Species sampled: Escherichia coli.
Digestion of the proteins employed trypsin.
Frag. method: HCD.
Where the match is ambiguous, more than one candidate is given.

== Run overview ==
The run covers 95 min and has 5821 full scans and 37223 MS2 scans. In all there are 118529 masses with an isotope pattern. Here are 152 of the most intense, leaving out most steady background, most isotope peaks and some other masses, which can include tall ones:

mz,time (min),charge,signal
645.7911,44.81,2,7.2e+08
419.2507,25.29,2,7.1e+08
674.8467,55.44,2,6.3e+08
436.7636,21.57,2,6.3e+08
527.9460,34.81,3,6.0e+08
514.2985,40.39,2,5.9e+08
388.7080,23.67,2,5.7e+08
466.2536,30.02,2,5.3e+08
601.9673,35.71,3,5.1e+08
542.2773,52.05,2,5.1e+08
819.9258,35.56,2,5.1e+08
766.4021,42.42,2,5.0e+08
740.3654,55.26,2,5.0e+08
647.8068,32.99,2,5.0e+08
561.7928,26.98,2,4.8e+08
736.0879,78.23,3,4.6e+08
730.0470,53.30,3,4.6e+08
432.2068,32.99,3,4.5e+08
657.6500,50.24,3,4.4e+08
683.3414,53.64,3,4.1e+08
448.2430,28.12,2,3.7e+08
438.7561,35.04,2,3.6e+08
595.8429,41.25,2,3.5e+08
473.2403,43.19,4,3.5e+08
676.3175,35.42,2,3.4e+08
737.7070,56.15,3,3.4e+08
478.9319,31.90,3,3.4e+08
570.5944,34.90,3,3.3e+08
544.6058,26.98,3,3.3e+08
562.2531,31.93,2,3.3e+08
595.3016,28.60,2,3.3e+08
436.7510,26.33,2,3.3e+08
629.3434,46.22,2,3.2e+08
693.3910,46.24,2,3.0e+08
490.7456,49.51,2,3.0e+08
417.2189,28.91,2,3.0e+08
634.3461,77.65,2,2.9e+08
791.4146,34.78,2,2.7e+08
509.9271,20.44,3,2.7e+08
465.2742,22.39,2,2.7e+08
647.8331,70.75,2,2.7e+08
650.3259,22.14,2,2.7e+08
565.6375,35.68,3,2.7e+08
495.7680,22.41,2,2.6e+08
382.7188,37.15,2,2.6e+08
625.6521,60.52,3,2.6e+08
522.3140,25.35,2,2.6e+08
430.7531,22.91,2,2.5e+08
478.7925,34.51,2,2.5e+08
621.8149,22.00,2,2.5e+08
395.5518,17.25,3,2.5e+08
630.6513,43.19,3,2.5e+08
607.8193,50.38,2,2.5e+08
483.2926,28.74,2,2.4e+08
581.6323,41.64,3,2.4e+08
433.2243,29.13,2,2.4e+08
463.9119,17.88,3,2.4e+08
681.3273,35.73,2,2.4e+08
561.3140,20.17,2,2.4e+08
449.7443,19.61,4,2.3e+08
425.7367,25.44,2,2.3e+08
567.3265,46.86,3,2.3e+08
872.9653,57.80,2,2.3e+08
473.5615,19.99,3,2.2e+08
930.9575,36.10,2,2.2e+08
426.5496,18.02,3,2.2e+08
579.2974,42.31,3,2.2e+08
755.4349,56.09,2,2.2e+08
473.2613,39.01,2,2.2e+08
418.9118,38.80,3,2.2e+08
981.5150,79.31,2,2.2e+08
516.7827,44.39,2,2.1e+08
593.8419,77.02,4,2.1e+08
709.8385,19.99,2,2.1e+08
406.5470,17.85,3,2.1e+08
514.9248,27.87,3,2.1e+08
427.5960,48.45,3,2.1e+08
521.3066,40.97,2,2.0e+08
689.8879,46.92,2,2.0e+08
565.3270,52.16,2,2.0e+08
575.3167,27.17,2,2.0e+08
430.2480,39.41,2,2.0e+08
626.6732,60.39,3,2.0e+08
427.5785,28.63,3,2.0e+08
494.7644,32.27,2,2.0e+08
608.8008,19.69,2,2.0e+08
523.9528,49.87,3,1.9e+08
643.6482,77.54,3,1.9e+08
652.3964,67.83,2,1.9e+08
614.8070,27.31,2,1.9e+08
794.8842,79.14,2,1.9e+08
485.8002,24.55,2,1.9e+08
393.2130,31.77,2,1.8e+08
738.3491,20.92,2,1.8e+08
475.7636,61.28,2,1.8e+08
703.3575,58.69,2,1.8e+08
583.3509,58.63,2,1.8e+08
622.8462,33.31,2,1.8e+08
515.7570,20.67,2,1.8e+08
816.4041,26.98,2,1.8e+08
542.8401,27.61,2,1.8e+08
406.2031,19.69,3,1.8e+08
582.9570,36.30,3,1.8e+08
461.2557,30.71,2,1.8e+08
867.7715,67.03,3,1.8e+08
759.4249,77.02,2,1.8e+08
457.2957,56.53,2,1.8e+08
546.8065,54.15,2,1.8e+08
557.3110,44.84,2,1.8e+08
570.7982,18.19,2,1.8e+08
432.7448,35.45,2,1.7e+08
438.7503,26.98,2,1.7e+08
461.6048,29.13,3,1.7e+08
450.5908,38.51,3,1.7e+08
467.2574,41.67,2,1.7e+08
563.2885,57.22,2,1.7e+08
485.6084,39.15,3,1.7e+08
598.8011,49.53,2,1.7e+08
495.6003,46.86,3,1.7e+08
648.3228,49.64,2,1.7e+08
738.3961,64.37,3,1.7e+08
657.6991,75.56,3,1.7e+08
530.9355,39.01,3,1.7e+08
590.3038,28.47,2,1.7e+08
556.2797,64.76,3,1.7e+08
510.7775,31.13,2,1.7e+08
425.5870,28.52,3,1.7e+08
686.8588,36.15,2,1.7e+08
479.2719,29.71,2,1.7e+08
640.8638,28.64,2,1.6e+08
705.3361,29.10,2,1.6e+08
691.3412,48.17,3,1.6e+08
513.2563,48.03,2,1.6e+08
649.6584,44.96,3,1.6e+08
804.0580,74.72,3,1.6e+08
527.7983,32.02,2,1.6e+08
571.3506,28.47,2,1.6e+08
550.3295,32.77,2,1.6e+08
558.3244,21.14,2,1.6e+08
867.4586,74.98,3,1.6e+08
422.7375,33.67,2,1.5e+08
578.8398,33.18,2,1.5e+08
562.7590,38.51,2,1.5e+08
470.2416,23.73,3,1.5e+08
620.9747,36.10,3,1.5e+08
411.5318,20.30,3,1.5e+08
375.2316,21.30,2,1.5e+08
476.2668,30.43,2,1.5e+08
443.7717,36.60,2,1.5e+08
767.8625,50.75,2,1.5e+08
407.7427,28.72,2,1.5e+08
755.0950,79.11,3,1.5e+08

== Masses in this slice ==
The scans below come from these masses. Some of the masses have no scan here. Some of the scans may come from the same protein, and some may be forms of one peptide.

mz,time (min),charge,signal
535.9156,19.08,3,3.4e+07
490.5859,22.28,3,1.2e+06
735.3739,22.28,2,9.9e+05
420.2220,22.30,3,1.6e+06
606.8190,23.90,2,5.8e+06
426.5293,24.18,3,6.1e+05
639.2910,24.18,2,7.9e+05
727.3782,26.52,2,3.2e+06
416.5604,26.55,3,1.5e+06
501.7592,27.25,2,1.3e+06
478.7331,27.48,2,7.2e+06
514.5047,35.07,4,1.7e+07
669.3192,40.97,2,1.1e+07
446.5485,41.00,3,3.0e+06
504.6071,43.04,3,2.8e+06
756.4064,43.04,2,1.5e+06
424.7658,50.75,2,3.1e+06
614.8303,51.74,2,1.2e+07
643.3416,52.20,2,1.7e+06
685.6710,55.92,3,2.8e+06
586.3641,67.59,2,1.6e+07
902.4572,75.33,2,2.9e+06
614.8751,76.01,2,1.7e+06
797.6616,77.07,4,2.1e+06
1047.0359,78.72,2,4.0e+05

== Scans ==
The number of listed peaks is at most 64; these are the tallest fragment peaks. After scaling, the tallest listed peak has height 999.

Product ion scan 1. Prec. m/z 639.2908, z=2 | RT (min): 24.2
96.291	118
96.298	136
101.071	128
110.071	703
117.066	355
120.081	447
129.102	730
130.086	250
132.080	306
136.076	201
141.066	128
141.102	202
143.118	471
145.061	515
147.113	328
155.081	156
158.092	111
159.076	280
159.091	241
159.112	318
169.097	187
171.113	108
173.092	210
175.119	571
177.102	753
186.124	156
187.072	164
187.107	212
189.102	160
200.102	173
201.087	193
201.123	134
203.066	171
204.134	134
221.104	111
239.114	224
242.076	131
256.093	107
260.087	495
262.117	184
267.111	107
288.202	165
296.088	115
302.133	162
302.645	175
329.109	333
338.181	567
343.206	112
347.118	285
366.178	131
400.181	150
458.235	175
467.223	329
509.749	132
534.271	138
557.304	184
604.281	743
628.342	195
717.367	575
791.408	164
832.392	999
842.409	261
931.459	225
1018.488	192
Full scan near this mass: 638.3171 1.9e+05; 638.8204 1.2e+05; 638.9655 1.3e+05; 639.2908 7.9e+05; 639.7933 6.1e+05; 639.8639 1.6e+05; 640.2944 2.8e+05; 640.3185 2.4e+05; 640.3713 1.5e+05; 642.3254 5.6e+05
Suggested sequence: SGDSVDIHEYR [99%]
Peak identities: 110.071 imm(H), 117.066 a2, 136.076 imm(Y), 145.061 b2, 158.092 y1-NH3, 159.112 SV-CO internal, 169.097 SV-H2O internal, 175.119 y1, 187.107 SV internal, 203.066 DS internal, 242.076 b3-H2O, 260.087 b3, 302.133 DSV internal, 329.109 b4-H2O, 338.181 y2, 347.118 b4, 366.178 DIH internal, 467.223 y3, 509.749 y8 2+, 604.281 y4, 717.367 y5, 832.392 y6, 931.459 y7, 1018.488 y8

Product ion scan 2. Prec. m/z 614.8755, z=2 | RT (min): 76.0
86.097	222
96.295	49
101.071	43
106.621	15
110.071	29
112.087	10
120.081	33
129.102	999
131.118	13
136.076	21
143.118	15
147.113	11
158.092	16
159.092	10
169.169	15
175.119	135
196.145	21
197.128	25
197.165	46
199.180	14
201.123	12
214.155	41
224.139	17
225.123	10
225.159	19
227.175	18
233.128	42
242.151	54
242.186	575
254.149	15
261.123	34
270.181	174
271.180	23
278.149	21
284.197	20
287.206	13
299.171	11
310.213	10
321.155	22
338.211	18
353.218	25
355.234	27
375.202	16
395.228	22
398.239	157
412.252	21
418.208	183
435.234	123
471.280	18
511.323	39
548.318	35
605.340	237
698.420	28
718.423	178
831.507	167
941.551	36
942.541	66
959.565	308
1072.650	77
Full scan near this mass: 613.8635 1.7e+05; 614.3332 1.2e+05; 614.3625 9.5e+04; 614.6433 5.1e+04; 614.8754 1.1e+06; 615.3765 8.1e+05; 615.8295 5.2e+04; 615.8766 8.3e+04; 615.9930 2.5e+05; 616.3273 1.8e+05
Suggested sequence: (+57.02)-VLQLLGLPYR [85%]; other [15%]
Peak identities: 86.097 imm(L/I), 101.071 imm(Q), 112.087 imm(R-NH3), 129.102 a1, 136.076 imm(Y), 158.092 y1-NH3, 175.119 y1, 199.180 LL-CO internal, 214.155 LQ-CO internal, 227.175 LL internal, 233.128 PY-CO internal, 242.151 LQ internal, 242.186 a2, 261.123 PY internal, 270.181 b2, 284.197 LLG internal, 321.155 y2-NH3, 355.234 LQL internal, 398.239 b3, 412.252 QLLG internal, 418.208 y3-NH3, 435.234 y3, 511.323 b4, 548.318 y4, 605.340 y5, 718.423 y6, 831.507 y7, 942.541 y8-NH3, 959.565 y8, 1072.650 y9

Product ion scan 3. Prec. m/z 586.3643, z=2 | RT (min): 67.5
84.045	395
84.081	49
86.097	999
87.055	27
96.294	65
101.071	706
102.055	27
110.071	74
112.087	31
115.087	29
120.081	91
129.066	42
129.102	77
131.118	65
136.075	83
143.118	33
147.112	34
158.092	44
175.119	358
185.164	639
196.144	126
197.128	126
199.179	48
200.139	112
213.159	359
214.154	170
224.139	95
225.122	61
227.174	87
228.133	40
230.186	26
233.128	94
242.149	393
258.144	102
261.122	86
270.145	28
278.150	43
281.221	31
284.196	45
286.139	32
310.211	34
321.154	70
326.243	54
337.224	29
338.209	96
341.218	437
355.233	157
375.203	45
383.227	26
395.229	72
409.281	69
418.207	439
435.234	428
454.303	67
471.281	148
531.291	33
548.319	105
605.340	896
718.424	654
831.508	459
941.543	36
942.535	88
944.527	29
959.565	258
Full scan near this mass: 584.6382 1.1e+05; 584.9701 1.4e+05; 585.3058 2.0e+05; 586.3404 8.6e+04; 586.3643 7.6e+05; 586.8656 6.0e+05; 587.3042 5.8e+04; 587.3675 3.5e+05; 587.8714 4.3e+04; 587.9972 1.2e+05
Compared with scan 2, this peptide measures about 57.02 Da lighter. Recurring here: scan 2's y1, y3, y4, y5, y6, y7 and y8. Shifted by that mass: that scan's b2 to 213.159, b3 to 341.218, b4 to 454.303.
Suggested sequence: VLQLLGLPYR [99%]
Peak identities: 84.045 imm(Q-NH3), 86.097 imm(L/I), 101.071 imm(Q), 112.087 imm(R-NH3), 136.075 imm(Y), 158.092 y1-NH3, 175.119 y1, 185.164 a2, 199.179 LL-CO internal, 213.159 b2, 214.154 LQ-CO internal, 227.174 LL internal, 233.128 PY-CO internal, 242.149 LQ internal, 261.122 PY internal, 284.196 LLG internal, 321.154 y2-NH3, 341.218 b3, 355.233 LQL internal, 418.207 y3-NH3, 435.234 y3, 454.303 b4, 531.291 y4-NH3, 548.319 y4, 605.340 y5, 718.424 y6, 831.508 y7, 942.535 y8-NH3, 959.565 y8

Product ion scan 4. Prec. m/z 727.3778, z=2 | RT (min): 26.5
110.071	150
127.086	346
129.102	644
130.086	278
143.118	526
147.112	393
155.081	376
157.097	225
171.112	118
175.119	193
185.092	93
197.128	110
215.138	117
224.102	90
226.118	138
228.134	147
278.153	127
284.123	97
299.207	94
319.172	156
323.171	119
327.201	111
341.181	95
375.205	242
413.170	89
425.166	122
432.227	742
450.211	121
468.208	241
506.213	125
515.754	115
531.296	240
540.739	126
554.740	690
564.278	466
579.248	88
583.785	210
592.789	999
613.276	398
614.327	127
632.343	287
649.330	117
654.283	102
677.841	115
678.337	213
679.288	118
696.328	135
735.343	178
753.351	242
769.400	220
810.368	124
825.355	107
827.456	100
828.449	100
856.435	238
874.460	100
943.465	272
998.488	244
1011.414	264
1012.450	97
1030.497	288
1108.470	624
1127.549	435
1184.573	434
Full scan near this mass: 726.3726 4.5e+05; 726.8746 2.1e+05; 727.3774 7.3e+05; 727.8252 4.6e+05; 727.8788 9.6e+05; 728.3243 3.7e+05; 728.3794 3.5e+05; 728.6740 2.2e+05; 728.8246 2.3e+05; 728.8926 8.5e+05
Suggested sequence: VGIGPSSSHTVGPMK [99%]
Peak identities: 110.071 imm(H), 127.086 GP-CO internal, 129.102 a2, 130.086 y1-NH3, 143.118 GI-CO internal, 147.112 y1, 155.081 GP internal, 157.097 b2, 171.112 GI internal, 185.092 PS internal, 228.134 GIG internal, 278.153 y2, 299.207 a4, 327.201 b4, 375.205 y3, 432.227 y4, 515.754 y10 2+, 531.296 y5, 564.278 y11 2+, 583.785 y12-H2O 2+, 592.789 y12 2+, 614.327 y6-H2O, 632.343 y6, 649.330 y13 2+, 677.841 y14 2+, 769.400 y7, 856.435 y8, 943.465 y9, 1030.497 y10, 1127.549 y11, 1184.573 y12

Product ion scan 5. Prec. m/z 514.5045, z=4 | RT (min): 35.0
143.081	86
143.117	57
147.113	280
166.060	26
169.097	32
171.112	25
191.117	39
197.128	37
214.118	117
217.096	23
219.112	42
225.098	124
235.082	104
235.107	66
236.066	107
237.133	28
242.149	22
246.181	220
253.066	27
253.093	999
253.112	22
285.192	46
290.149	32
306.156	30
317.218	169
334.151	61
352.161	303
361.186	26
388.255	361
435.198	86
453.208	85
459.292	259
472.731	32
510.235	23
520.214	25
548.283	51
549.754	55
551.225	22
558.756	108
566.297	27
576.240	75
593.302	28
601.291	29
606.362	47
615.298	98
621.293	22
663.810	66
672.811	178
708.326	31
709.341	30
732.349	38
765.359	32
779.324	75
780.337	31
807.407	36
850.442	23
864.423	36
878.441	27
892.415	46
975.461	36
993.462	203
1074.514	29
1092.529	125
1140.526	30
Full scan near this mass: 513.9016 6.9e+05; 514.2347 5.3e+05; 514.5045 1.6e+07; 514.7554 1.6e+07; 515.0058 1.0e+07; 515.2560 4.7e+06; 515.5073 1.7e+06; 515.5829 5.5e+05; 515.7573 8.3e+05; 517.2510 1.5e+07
Suggested sequence: not identified

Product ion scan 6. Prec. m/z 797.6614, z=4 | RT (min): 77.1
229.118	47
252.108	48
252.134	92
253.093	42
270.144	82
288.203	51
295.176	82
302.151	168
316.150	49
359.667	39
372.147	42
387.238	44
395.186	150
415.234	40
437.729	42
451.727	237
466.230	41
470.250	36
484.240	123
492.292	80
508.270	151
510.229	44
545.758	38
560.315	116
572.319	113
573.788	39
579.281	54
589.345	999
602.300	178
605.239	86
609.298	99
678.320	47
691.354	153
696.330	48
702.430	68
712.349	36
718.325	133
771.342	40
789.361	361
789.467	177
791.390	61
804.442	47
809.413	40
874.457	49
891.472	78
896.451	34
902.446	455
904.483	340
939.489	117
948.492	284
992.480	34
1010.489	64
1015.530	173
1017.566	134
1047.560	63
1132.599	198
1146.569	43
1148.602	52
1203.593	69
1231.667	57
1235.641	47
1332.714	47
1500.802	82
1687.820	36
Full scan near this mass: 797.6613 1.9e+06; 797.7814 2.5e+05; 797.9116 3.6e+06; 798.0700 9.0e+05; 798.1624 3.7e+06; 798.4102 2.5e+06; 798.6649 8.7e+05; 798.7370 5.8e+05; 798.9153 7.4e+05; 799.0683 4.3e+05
Suggested sequence: (+57.02)-GHHTDIAIIMGLAGNEPATVDIDSIPGFIR [75%]; other [25%]
Peak identities: 229.118 DI internal, 252.108 b2, 252.134 PAT-H2O internal, 270.144 PAT internal, 288.203 y2, 295.176 y5 2+, 302.151 IMG internal, 316.150 TVD internal, 359.667 b6 2+, 395.186 b7 2+, 415.234 IIMG internal, 451.727 b8 2+, 484.240 PATVD internal, 492.292 y4, 508.270 b9 2+, 572.319 y5-NH3, 573.788 b10 2+, 589.345 y5, 602.300 b11 2+, 605.239 b5, 702.430 y6, 718.325 b6, 789.361 b7, 789.467 y7, 874.457 a8, 902.446 b8, 904.483 y8, 1015.530 b9, 1017.566 y9, 1132.599 y10, 1146.569 b10, 1203.593 b11, 1231.667 y11, 1332.714 y12, 1500.802 y14, 1687.820 b16

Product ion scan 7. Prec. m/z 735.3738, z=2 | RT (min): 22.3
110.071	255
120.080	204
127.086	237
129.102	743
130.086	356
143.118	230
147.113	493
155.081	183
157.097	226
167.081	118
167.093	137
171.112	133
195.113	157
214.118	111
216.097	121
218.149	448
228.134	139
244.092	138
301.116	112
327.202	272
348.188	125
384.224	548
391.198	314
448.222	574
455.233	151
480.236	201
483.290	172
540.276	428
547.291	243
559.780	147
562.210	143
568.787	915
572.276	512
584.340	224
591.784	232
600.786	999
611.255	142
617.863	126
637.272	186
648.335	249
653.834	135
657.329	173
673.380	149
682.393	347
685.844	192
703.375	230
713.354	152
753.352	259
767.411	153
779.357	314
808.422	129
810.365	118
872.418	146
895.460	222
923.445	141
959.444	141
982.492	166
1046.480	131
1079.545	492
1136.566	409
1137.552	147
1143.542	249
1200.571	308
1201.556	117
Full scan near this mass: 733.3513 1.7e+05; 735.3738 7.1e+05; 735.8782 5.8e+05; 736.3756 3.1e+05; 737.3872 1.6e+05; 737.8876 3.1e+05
Against scan 4, this peptide measures about 15.99 Da heavier. Shared peaks include that scan's b2, b4 and y1. Moved by the same mass: scan 4's y3 to 391.198, y4 to 448.222, y5 to 547.291, y6 to 648.335, y8 to 872.418.
Suggested sequence: VGIGPSSSHTVGPM(+15.99)K [99%]
Peak identities: 110.071 imm(H), 127.086 GP-CO internal, 129.102 a2, 130.086 y1-NH3, 143.118 GI-CO internal, 147.113 y1, 155.081 GP internal, 157.097 b2, 171.112 GI internal, 228.134 GIG internal, 327.202 b4, 384.224 y4-CH4SO, 391.198 y3, 448.222 y4, 480.236 y9 2+, 483.290 y5-CH4SO, 540.276 b12 2+, 547.291 y5, 568.787 y12-CH4SO 2+, 572.276 y11 2+, 584.340 y6-CH4SO, 591.784 y12-H2O 2+, 600.786 y12 2+, 648.335 y6, 657.329 y13 2+, 685.844 y14 2+, 703.375 precursor-CH4SO 2+, 872.418 y8, 895.460 a10, 923.445 b10, 959.444 y9, 982.492 y10-CH4SO, 1046.480 y10, 1079.545 b12, 1136.566 y12-CH4SO, 1143.542 y11, 1200.571 y12

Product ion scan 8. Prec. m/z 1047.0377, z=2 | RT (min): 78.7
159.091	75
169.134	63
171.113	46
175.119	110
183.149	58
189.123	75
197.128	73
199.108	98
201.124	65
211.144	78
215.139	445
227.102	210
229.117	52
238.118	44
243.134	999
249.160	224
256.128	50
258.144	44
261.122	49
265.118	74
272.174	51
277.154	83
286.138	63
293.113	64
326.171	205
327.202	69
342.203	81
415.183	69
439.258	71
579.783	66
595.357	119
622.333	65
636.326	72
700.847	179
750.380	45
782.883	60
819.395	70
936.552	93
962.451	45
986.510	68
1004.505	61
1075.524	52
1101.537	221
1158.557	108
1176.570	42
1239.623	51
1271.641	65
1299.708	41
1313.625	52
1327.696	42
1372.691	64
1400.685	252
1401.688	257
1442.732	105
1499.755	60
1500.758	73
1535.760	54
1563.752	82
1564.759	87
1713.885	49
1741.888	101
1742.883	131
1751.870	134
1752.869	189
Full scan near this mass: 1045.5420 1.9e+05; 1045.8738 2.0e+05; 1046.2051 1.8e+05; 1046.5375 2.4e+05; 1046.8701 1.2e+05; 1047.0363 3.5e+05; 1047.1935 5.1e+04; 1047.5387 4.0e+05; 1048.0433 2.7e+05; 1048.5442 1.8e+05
Suggested sequence: IEVPEVLRPYMN(+0.98)GLEYIG [98%]
Peak identities: 171.113 y2-H2O, 189.123 y2, 215.139 a2, 243.134 b2, 286.138 N(+0.98)GL internal, 326.171 EVP internal, 342.203 b3, 415.183 N(+0.98)GLE internal, 439.258 b4, 595.357 PEVLR internal, 750.380 b13 2+, 819.395 y14-NH3 2+, 936.552 b8, 1299.708 a11, 1313.625 y11, 1327.696 b11, 1442.732 b12, 1499.755 b13, 1500.758 b13 isotope, 1713.885 a15, 1741.888 b15, 1742.883 b15 isotope, 1751.870 y15, 1752.869 y15 isotope

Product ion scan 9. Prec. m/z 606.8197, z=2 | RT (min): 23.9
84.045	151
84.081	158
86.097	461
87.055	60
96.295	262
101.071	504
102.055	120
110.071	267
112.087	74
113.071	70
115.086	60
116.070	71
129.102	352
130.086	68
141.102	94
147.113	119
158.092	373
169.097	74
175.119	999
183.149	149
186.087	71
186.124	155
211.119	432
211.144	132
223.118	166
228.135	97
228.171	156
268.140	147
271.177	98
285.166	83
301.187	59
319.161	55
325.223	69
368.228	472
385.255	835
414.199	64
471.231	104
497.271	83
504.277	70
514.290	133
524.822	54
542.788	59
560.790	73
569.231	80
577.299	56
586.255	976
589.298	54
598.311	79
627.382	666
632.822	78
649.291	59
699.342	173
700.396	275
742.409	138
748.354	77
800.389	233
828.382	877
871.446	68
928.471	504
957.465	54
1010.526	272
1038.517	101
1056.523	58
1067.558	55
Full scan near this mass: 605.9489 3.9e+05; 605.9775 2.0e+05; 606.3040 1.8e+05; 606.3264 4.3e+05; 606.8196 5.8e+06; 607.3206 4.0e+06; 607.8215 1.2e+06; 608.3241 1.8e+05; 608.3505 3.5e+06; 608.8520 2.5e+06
Suggested sequence: (+57.02)-ARGEDIEPLR [90%]
Peak identities: 84.045 imm(E-H2O), 86.097 imm(L/I), 101.071 a1, 102.055 imm(E), 112.087 imm(R-NH3), 158.092 y1-NH3, 175.119 y1, 183.149 PL-CO internal, 211.144 PL internal, 268.140 b2-NH3, 271.177 y2-NH3, 285.166 b2, 368.228 y3-NH3, 385.255 y3, 471.231 b4, 497.271 y4-NH3, 542.788 y9 2+, 569.231 b5-NH3, 586.255 b5, 598.311 precursor-NH3 2+, 627.382 y5, 699.342 b6, 742.409 y6, 800.389 a7, 828.382 b7, 871.446 y7, 928.471 y8, 1010.526 a9, 1038.517 b9

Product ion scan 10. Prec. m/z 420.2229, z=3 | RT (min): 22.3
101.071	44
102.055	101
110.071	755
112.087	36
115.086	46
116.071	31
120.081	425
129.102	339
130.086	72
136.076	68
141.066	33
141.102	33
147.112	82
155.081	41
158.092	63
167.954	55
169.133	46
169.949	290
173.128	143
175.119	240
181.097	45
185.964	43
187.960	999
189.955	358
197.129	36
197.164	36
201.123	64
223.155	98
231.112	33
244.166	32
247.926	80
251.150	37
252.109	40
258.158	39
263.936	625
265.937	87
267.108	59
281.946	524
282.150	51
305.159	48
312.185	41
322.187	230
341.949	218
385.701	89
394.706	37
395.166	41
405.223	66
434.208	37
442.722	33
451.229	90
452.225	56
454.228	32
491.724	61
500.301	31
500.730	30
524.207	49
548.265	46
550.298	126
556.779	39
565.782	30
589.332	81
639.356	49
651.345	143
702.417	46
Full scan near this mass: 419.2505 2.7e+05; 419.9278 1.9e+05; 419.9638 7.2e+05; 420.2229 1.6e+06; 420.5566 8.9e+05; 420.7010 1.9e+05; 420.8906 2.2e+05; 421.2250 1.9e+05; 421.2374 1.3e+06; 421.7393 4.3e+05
Suggested sequence: KLDNHTVEFR [99%]
Peak identities: 102.055 imm(E), 110.071 imm(H), 112.087 imm(R-NH3), 120.081 imm(F), 158.092 y1-NH3, 175.119 y1, 305.159 y2-NH3, 322.187 y2, 385.701 y6-H2O 2+, 394.706 y6 2+, 442.722 y7-H2O 2+, 451.229 y3, 452.225 NHTV internal, 454.228 b4-NH3, 500.730 y8-NH3 2+, 550.298 y4, 556.779 y9-H2O 2+, 565.782 y9 2+, 651.345 y5

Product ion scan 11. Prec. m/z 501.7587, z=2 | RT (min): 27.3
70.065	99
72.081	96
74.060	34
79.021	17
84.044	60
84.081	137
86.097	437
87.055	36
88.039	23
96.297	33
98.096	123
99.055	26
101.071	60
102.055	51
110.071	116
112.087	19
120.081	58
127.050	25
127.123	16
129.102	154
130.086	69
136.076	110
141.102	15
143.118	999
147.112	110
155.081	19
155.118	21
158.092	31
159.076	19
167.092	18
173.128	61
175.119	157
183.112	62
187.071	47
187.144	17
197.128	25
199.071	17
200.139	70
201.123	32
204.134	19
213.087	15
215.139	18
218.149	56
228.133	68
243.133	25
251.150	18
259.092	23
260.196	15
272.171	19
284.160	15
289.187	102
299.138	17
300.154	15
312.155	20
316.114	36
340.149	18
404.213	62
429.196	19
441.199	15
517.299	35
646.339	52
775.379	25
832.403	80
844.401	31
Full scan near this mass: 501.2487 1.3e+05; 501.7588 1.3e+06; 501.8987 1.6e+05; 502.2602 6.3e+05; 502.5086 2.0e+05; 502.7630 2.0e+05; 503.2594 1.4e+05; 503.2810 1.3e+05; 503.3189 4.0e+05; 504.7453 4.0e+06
Suggested sequence: (+57.02)-LGEELDAAK [90%]
Peak identities: 84.044 imm(E-H2O), 84.081 imm(K-NH3), 86.097 imm(L/I), 88.039 imm(D), 102.055 imm(E), 129.102 y1-H2O, 130.086 y1-NH3, 143.118 a1, 147.112 y1, 159.076 GE-CO internal, 187.071 GE internal, 200.139 a2, 201.123 y2-NH3, 215.139 EL-CO internal, 218.149 y2, 228.133 b2, 243.133 EL internal, 259.092 EE internal, 289.187 y3, 300.154 LDA internal, 316.114 GEE internal, 404.213 y4, 429.196 GEEL internal, 517.299 y5, 646.339 y6, 775.379 y7, 832.403 y8

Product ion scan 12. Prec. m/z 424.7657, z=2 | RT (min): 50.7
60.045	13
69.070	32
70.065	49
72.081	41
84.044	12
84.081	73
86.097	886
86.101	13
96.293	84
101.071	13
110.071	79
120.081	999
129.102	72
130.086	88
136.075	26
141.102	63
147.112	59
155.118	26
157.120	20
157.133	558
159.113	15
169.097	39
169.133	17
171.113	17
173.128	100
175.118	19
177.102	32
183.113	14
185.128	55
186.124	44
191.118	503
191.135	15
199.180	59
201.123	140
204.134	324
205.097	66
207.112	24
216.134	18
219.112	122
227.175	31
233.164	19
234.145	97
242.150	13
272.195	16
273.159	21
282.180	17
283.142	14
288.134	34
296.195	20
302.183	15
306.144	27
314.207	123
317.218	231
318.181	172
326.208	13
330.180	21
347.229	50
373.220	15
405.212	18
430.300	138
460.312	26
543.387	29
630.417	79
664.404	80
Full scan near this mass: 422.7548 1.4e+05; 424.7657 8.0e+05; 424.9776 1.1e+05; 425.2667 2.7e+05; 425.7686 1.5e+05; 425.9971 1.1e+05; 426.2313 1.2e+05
Suggested sequence: AIGFLLSK [99%]
Peak identities: 60.045 imm(S), 84.081 imm(K-NH3), 86.097 imm(L/I), 120.081 imm(F), 129.102 y1-H2O, 130.086 y1-NH3, 147.112 y1, 157.133 a2, 171.113 IG internal, 173.128 LS-CO internal, 177.102 GF-CO internal, 183.113 LS-H2O internal, 185.128 b2, 199.180 LL-CO internal, 201.123 LS internal, 205.097 GF internal, 216.134 y2-H2O, 227.175 LL internal, 234.145 y2, 242.150 b3, 296.195 LLS-H2O internal, 314.207 LLS internal, 318.181 IGF internal, 347.229 y3, 460.312 y4, 664.404 y6

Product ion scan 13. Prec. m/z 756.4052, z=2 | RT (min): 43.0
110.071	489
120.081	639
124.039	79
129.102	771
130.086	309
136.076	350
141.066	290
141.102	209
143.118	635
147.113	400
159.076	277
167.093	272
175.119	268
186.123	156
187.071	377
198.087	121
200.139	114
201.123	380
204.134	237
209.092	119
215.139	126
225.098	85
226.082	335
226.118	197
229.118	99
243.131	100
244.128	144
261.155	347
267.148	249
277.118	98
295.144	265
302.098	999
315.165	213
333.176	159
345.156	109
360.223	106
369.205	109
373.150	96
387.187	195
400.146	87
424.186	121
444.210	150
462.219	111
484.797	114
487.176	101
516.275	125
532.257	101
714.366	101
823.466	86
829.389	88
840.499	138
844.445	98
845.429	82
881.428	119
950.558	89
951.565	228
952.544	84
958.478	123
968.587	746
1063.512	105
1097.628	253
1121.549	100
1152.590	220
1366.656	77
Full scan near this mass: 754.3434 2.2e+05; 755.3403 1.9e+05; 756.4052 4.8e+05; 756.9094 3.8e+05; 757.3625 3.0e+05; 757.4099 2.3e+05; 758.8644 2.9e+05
Suggested sequence: GEDIEPLRLEVNK [99%]
Peak identities: 129.102 y1-H2O, 130.086 y1-NH3, 147.113 y1, 159.076 a2, 187.071 b2, 244.128 y2-NH3, 261.155 y2, 302.098 b3, 360.223 y3, 484.797 y8 2+, 951.565 y8-NH3, 968.587 y8, 1097.628 y9, 1152.590 b10

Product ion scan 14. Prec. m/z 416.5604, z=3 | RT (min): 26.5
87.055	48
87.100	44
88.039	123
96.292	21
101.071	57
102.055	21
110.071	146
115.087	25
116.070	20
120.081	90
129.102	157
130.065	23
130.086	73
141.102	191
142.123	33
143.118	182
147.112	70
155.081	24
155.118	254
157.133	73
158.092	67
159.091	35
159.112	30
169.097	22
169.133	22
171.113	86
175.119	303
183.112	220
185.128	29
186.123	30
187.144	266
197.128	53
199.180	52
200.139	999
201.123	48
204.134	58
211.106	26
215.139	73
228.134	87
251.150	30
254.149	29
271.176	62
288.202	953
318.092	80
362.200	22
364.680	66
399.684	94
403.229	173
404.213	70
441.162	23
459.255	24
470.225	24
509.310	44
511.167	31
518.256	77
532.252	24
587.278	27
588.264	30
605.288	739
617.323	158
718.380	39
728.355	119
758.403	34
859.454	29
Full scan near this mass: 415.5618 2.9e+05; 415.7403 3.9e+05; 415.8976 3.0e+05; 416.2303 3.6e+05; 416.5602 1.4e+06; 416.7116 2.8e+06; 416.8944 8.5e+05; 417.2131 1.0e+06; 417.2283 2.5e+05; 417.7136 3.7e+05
Suggested sequence: TQTIRSASDIR [75%]; other [25%]
Peak identities: 88.039 imm(D), 101.071 imm(Q), 158.092 y1-NH3, 175.119 y1, 271.176 y2-NH3, 288.202 y2, 403.229 y3

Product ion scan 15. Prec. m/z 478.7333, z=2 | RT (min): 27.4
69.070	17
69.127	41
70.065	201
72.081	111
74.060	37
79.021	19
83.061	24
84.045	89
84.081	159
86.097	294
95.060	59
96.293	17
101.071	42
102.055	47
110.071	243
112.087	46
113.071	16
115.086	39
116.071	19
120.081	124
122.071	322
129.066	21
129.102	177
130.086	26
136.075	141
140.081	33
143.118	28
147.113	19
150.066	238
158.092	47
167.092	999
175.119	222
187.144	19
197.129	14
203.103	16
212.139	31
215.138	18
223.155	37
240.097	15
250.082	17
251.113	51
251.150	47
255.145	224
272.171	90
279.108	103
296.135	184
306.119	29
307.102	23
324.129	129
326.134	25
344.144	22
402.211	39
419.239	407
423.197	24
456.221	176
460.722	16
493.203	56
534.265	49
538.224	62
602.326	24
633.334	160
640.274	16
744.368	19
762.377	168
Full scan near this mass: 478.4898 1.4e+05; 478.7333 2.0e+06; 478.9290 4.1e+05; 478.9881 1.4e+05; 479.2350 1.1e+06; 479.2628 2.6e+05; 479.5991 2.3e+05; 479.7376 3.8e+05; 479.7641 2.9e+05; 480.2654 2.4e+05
Suggested sequence: (+57.02)-HEVDFPR [75%]; H(+57.02)EVDFPR [10%]
Peak identities for the leading candidate: 70.065 imm(P), 72.081 imm(V), 84.045 imm(E-H2O), 102.055 imm(E), 110.071 imm(H), 112.087 imm(R-NH3), 120.081 imm(F), 158.092 y1-NH3, 167.092 a1, 175.119 y1, 255.145 y2-NH3, 272.171 y2, 296.135 a2, 306.119 b2-H2O, 324.129 b2, 326.134 EVD-H2O internal, 344.144 EVD internal, 402.211 y3-NH3, 419.239 y3, 423.197 b3, 534.265 y4, 538.224 b4, 633.334 y5, 744.368 y6-H2O, 762.377 y6

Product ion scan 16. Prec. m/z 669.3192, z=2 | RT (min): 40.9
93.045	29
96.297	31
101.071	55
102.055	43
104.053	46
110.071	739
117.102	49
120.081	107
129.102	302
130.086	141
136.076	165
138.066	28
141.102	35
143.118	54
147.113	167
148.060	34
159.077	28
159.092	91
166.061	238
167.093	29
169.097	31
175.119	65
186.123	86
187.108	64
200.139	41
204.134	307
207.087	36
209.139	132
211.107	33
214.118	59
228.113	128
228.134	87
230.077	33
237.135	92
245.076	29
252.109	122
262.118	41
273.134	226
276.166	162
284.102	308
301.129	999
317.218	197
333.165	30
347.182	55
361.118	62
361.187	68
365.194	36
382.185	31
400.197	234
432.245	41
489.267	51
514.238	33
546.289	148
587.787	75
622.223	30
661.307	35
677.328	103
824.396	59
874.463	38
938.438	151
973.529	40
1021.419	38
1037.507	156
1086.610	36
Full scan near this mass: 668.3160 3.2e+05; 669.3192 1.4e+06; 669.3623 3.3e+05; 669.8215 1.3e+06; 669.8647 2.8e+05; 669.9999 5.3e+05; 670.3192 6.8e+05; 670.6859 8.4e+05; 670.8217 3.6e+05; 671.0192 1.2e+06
Suggested sequence: YHVNFMGGDLGK [99%]
Peak identities: 104.053 imm(M), 110.071 imm(H), 120.081 imm(F), 129.102 y1-H2O, 130.086 y1-NH3, 136.076 imm(Y), 147.113 y1, 186.123 y2-H2O, 187.108 y2-NH3, 204.134 y2, 209.139 HV-CO internal, 214.118 VN internal, 230.077 GGD internal, 237.135 HV internal, 262.118 NF internal, 273.134 a2, 301.129 b2, 317.218 y3, 361.118 MGGD internal, 361.187 VNF internal, 382.185 b3-H2O, 400.197 b3, 432.245 y4, 489.267 y5, 514.238 b4, 546.289 y6, 587.787 y11 2+, 661.307 b5, 677.328 y7, 824.396 y8, 938.438 y9, 1021.419 b9, 1037.507 y10

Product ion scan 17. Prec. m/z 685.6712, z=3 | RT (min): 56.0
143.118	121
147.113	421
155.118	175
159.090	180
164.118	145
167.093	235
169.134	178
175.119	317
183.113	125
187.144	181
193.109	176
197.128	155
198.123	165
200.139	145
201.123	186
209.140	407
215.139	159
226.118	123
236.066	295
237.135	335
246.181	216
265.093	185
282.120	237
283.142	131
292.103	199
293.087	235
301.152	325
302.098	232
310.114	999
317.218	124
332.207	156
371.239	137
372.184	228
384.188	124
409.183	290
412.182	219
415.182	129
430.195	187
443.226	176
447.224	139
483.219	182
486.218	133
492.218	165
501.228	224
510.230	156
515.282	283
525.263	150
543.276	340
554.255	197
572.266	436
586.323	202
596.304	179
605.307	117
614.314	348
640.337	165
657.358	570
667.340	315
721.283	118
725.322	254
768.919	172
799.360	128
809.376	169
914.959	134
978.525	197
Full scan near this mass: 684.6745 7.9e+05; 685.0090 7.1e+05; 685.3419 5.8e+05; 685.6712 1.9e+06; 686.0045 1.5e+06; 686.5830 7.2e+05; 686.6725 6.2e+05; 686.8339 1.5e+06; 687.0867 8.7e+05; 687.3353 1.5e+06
Suggested sequence: (+57.02)-DHVTLGEMHSGLDFAAAVK [65%]; DH(+57.02)VTLGEMHSGLDFAAAVK [10%]; other [25%]
Peak identities for the leading candidate: 147.113 y1, 246.181 y2, 282.120 a2, 292.103 b2-H2O, 310.114 b2, 317.218 y3, 409.183 b3, 447.224 LDFA internal, 492.218 b4-H2O, 510.230 b4, 605.307 b5-H2O, 725.322 b13 2+, 809.376 b7, 978.525 y10

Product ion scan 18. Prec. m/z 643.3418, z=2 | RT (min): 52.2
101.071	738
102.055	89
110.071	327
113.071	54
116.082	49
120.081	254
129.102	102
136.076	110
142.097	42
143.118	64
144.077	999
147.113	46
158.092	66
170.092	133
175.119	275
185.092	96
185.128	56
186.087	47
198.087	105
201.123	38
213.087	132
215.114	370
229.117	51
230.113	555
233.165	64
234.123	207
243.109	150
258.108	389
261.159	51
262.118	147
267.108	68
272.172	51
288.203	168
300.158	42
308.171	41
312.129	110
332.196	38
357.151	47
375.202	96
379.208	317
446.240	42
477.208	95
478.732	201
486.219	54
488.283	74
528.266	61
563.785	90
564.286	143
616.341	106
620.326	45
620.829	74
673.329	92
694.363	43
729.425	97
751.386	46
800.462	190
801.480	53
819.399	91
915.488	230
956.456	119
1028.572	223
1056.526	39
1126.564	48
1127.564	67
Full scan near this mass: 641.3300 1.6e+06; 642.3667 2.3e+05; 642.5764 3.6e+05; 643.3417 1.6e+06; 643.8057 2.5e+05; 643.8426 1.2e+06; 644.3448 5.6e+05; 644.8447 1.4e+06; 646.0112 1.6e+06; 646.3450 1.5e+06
Suggested sequence: (+57.02)-AELDALQAEIR [60%]; AE(+57.02)LDALQAEIR [10%]; other [30%]
Peak identities for the leading candidate: 101.071 a1, 102.055 imm(E), 158.092 y1-NH3, 175.119 y1, 230.113 a2, 258.108 b2, 288.203 y2, 300.158 y5-NH3 2+, 486.219 b4, 488.283 y4, 616.341 y5, 729.425 y6, 800.462 y7, 915.488 y8, 1028.572 y9

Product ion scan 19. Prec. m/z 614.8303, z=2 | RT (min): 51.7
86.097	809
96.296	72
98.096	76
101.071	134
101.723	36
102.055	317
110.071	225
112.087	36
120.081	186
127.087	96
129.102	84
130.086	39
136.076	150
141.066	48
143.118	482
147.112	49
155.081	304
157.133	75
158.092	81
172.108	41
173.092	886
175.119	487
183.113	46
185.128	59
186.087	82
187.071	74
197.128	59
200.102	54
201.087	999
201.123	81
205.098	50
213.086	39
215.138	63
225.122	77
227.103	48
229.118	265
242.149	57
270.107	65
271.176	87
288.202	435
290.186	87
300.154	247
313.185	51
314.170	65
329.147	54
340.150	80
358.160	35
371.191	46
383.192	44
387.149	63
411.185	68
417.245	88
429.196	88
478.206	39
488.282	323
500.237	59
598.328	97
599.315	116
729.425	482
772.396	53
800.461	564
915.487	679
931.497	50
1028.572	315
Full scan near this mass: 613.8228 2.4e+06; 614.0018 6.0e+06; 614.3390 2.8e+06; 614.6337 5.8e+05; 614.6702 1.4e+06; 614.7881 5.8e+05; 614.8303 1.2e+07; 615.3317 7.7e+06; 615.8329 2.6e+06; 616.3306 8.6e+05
Suggested sequence: AELDALQAEIR [99%]
Peak identities: 86.097 imm(L/I), 101.071 imm(Q), 102.055 imm(E), 112.087 imm(R-NH3), 157.133 AL-CO internal, 158.092 y1-NH3, 172.108 QA-CO internal, 173.092 a2, 175.119 y1, 185.128 AL internal, 187.071 DA internal, 200.102 QA internal, 201.087 b2, 201.123 LD-CO internal, 229.118 LD internal, 242.149 LQ internal, 271.176 y2-NH3, 288.202 y2, 300.154 LDA internal, 313.185 ALQ internal, 314.170 b3, 329.147 QAE internal, 340.150 ELD-H2O internal, 358.160 ELD internal, 411.185 b4-H2O, 417.245 y3, 429.196 b4, 488.282 y4, 500.237 b5, 598.328 y5-H2O, 599.315 y5-NH3, 729.425 y6, 800.461 y7, 915.487 y8, 1028.572 y9

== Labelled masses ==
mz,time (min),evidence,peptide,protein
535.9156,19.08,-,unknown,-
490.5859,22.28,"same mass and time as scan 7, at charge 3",VGIGPSSSHTVGPM(+15.99)K,sdaA
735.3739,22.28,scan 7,VGIGPSSSHTVGPM(+15.99)K,sdaA
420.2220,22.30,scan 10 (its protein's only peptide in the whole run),KLDNHTVEFR,sapA (rests on one peptide)
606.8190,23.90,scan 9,(+57.02)-ARGEDIEPLR,serS
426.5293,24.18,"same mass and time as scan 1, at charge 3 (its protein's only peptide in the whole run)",SGDSVDIHEYR,ccmF (rests on one peptide)
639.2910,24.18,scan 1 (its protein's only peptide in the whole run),SGDSVDIHEYR,ccmF (rests on one peptide)
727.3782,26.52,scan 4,VGIGPSSSHTVGPMK,sdaA
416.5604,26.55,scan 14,TQTIRSASDIR (uncertain),"dsbA, if the peptide is right"
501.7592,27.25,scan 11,(+57.02)-LGEELDAAK,serS
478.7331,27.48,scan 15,(+57.02)-HEVDFPR (site uncertain),sdaA
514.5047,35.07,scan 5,unknown,-
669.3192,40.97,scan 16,YHVNFMGGDLGK,dsbA
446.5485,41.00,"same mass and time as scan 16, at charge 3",YHVNFMGGDLGK,dsbA
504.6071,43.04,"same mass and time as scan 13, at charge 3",GEDIEPLRLEVNK,serS
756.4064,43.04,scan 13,GEDIEPLRLEVNK,serS
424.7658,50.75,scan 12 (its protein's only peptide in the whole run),AIGFLLSK,nupC (rests on one peptide)
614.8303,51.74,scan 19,AELDALQAEIR,serS
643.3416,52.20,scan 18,(+57.02)-AELDALQAEIR (uncertain),"serS, if the peptide is right"
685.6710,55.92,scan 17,(+57.02)-DHVTLGEMHSGLDFAAAVK (uncertain),"serS, if the peptide is right"
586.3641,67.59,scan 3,VLQLLGLPYR,serS
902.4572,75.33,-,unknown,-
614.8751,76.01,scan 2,(+57.02)-VLQLLGLPYR,serS
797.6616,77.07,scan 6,(+57.02)-GHHTDIAIIMGLAGNEPATVDIDSIPGFIR (uncertain),"sdaA, if the peptide is right"
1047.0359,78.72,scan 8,IEVPEVLRPYMN(+0.98)GLEYIG,serS

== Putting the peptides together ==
- Scans 2, 3, 8, 9, 11, 13 and 19: 6 peptides of Serine--tRNA ligase (serS, P0A8L3). These scans cover residues 63-97, 315-324 and 413-430 of its 430 residues. Scans 17 and 18 may belong here too.
- Scans 4, 7 and 15: 2 peptides of L-serine dehydratase 1 (sdaA, P16095). These scans cover residues 10-24 and 103-109 of its 454 residues. Scan 6 may belong here too.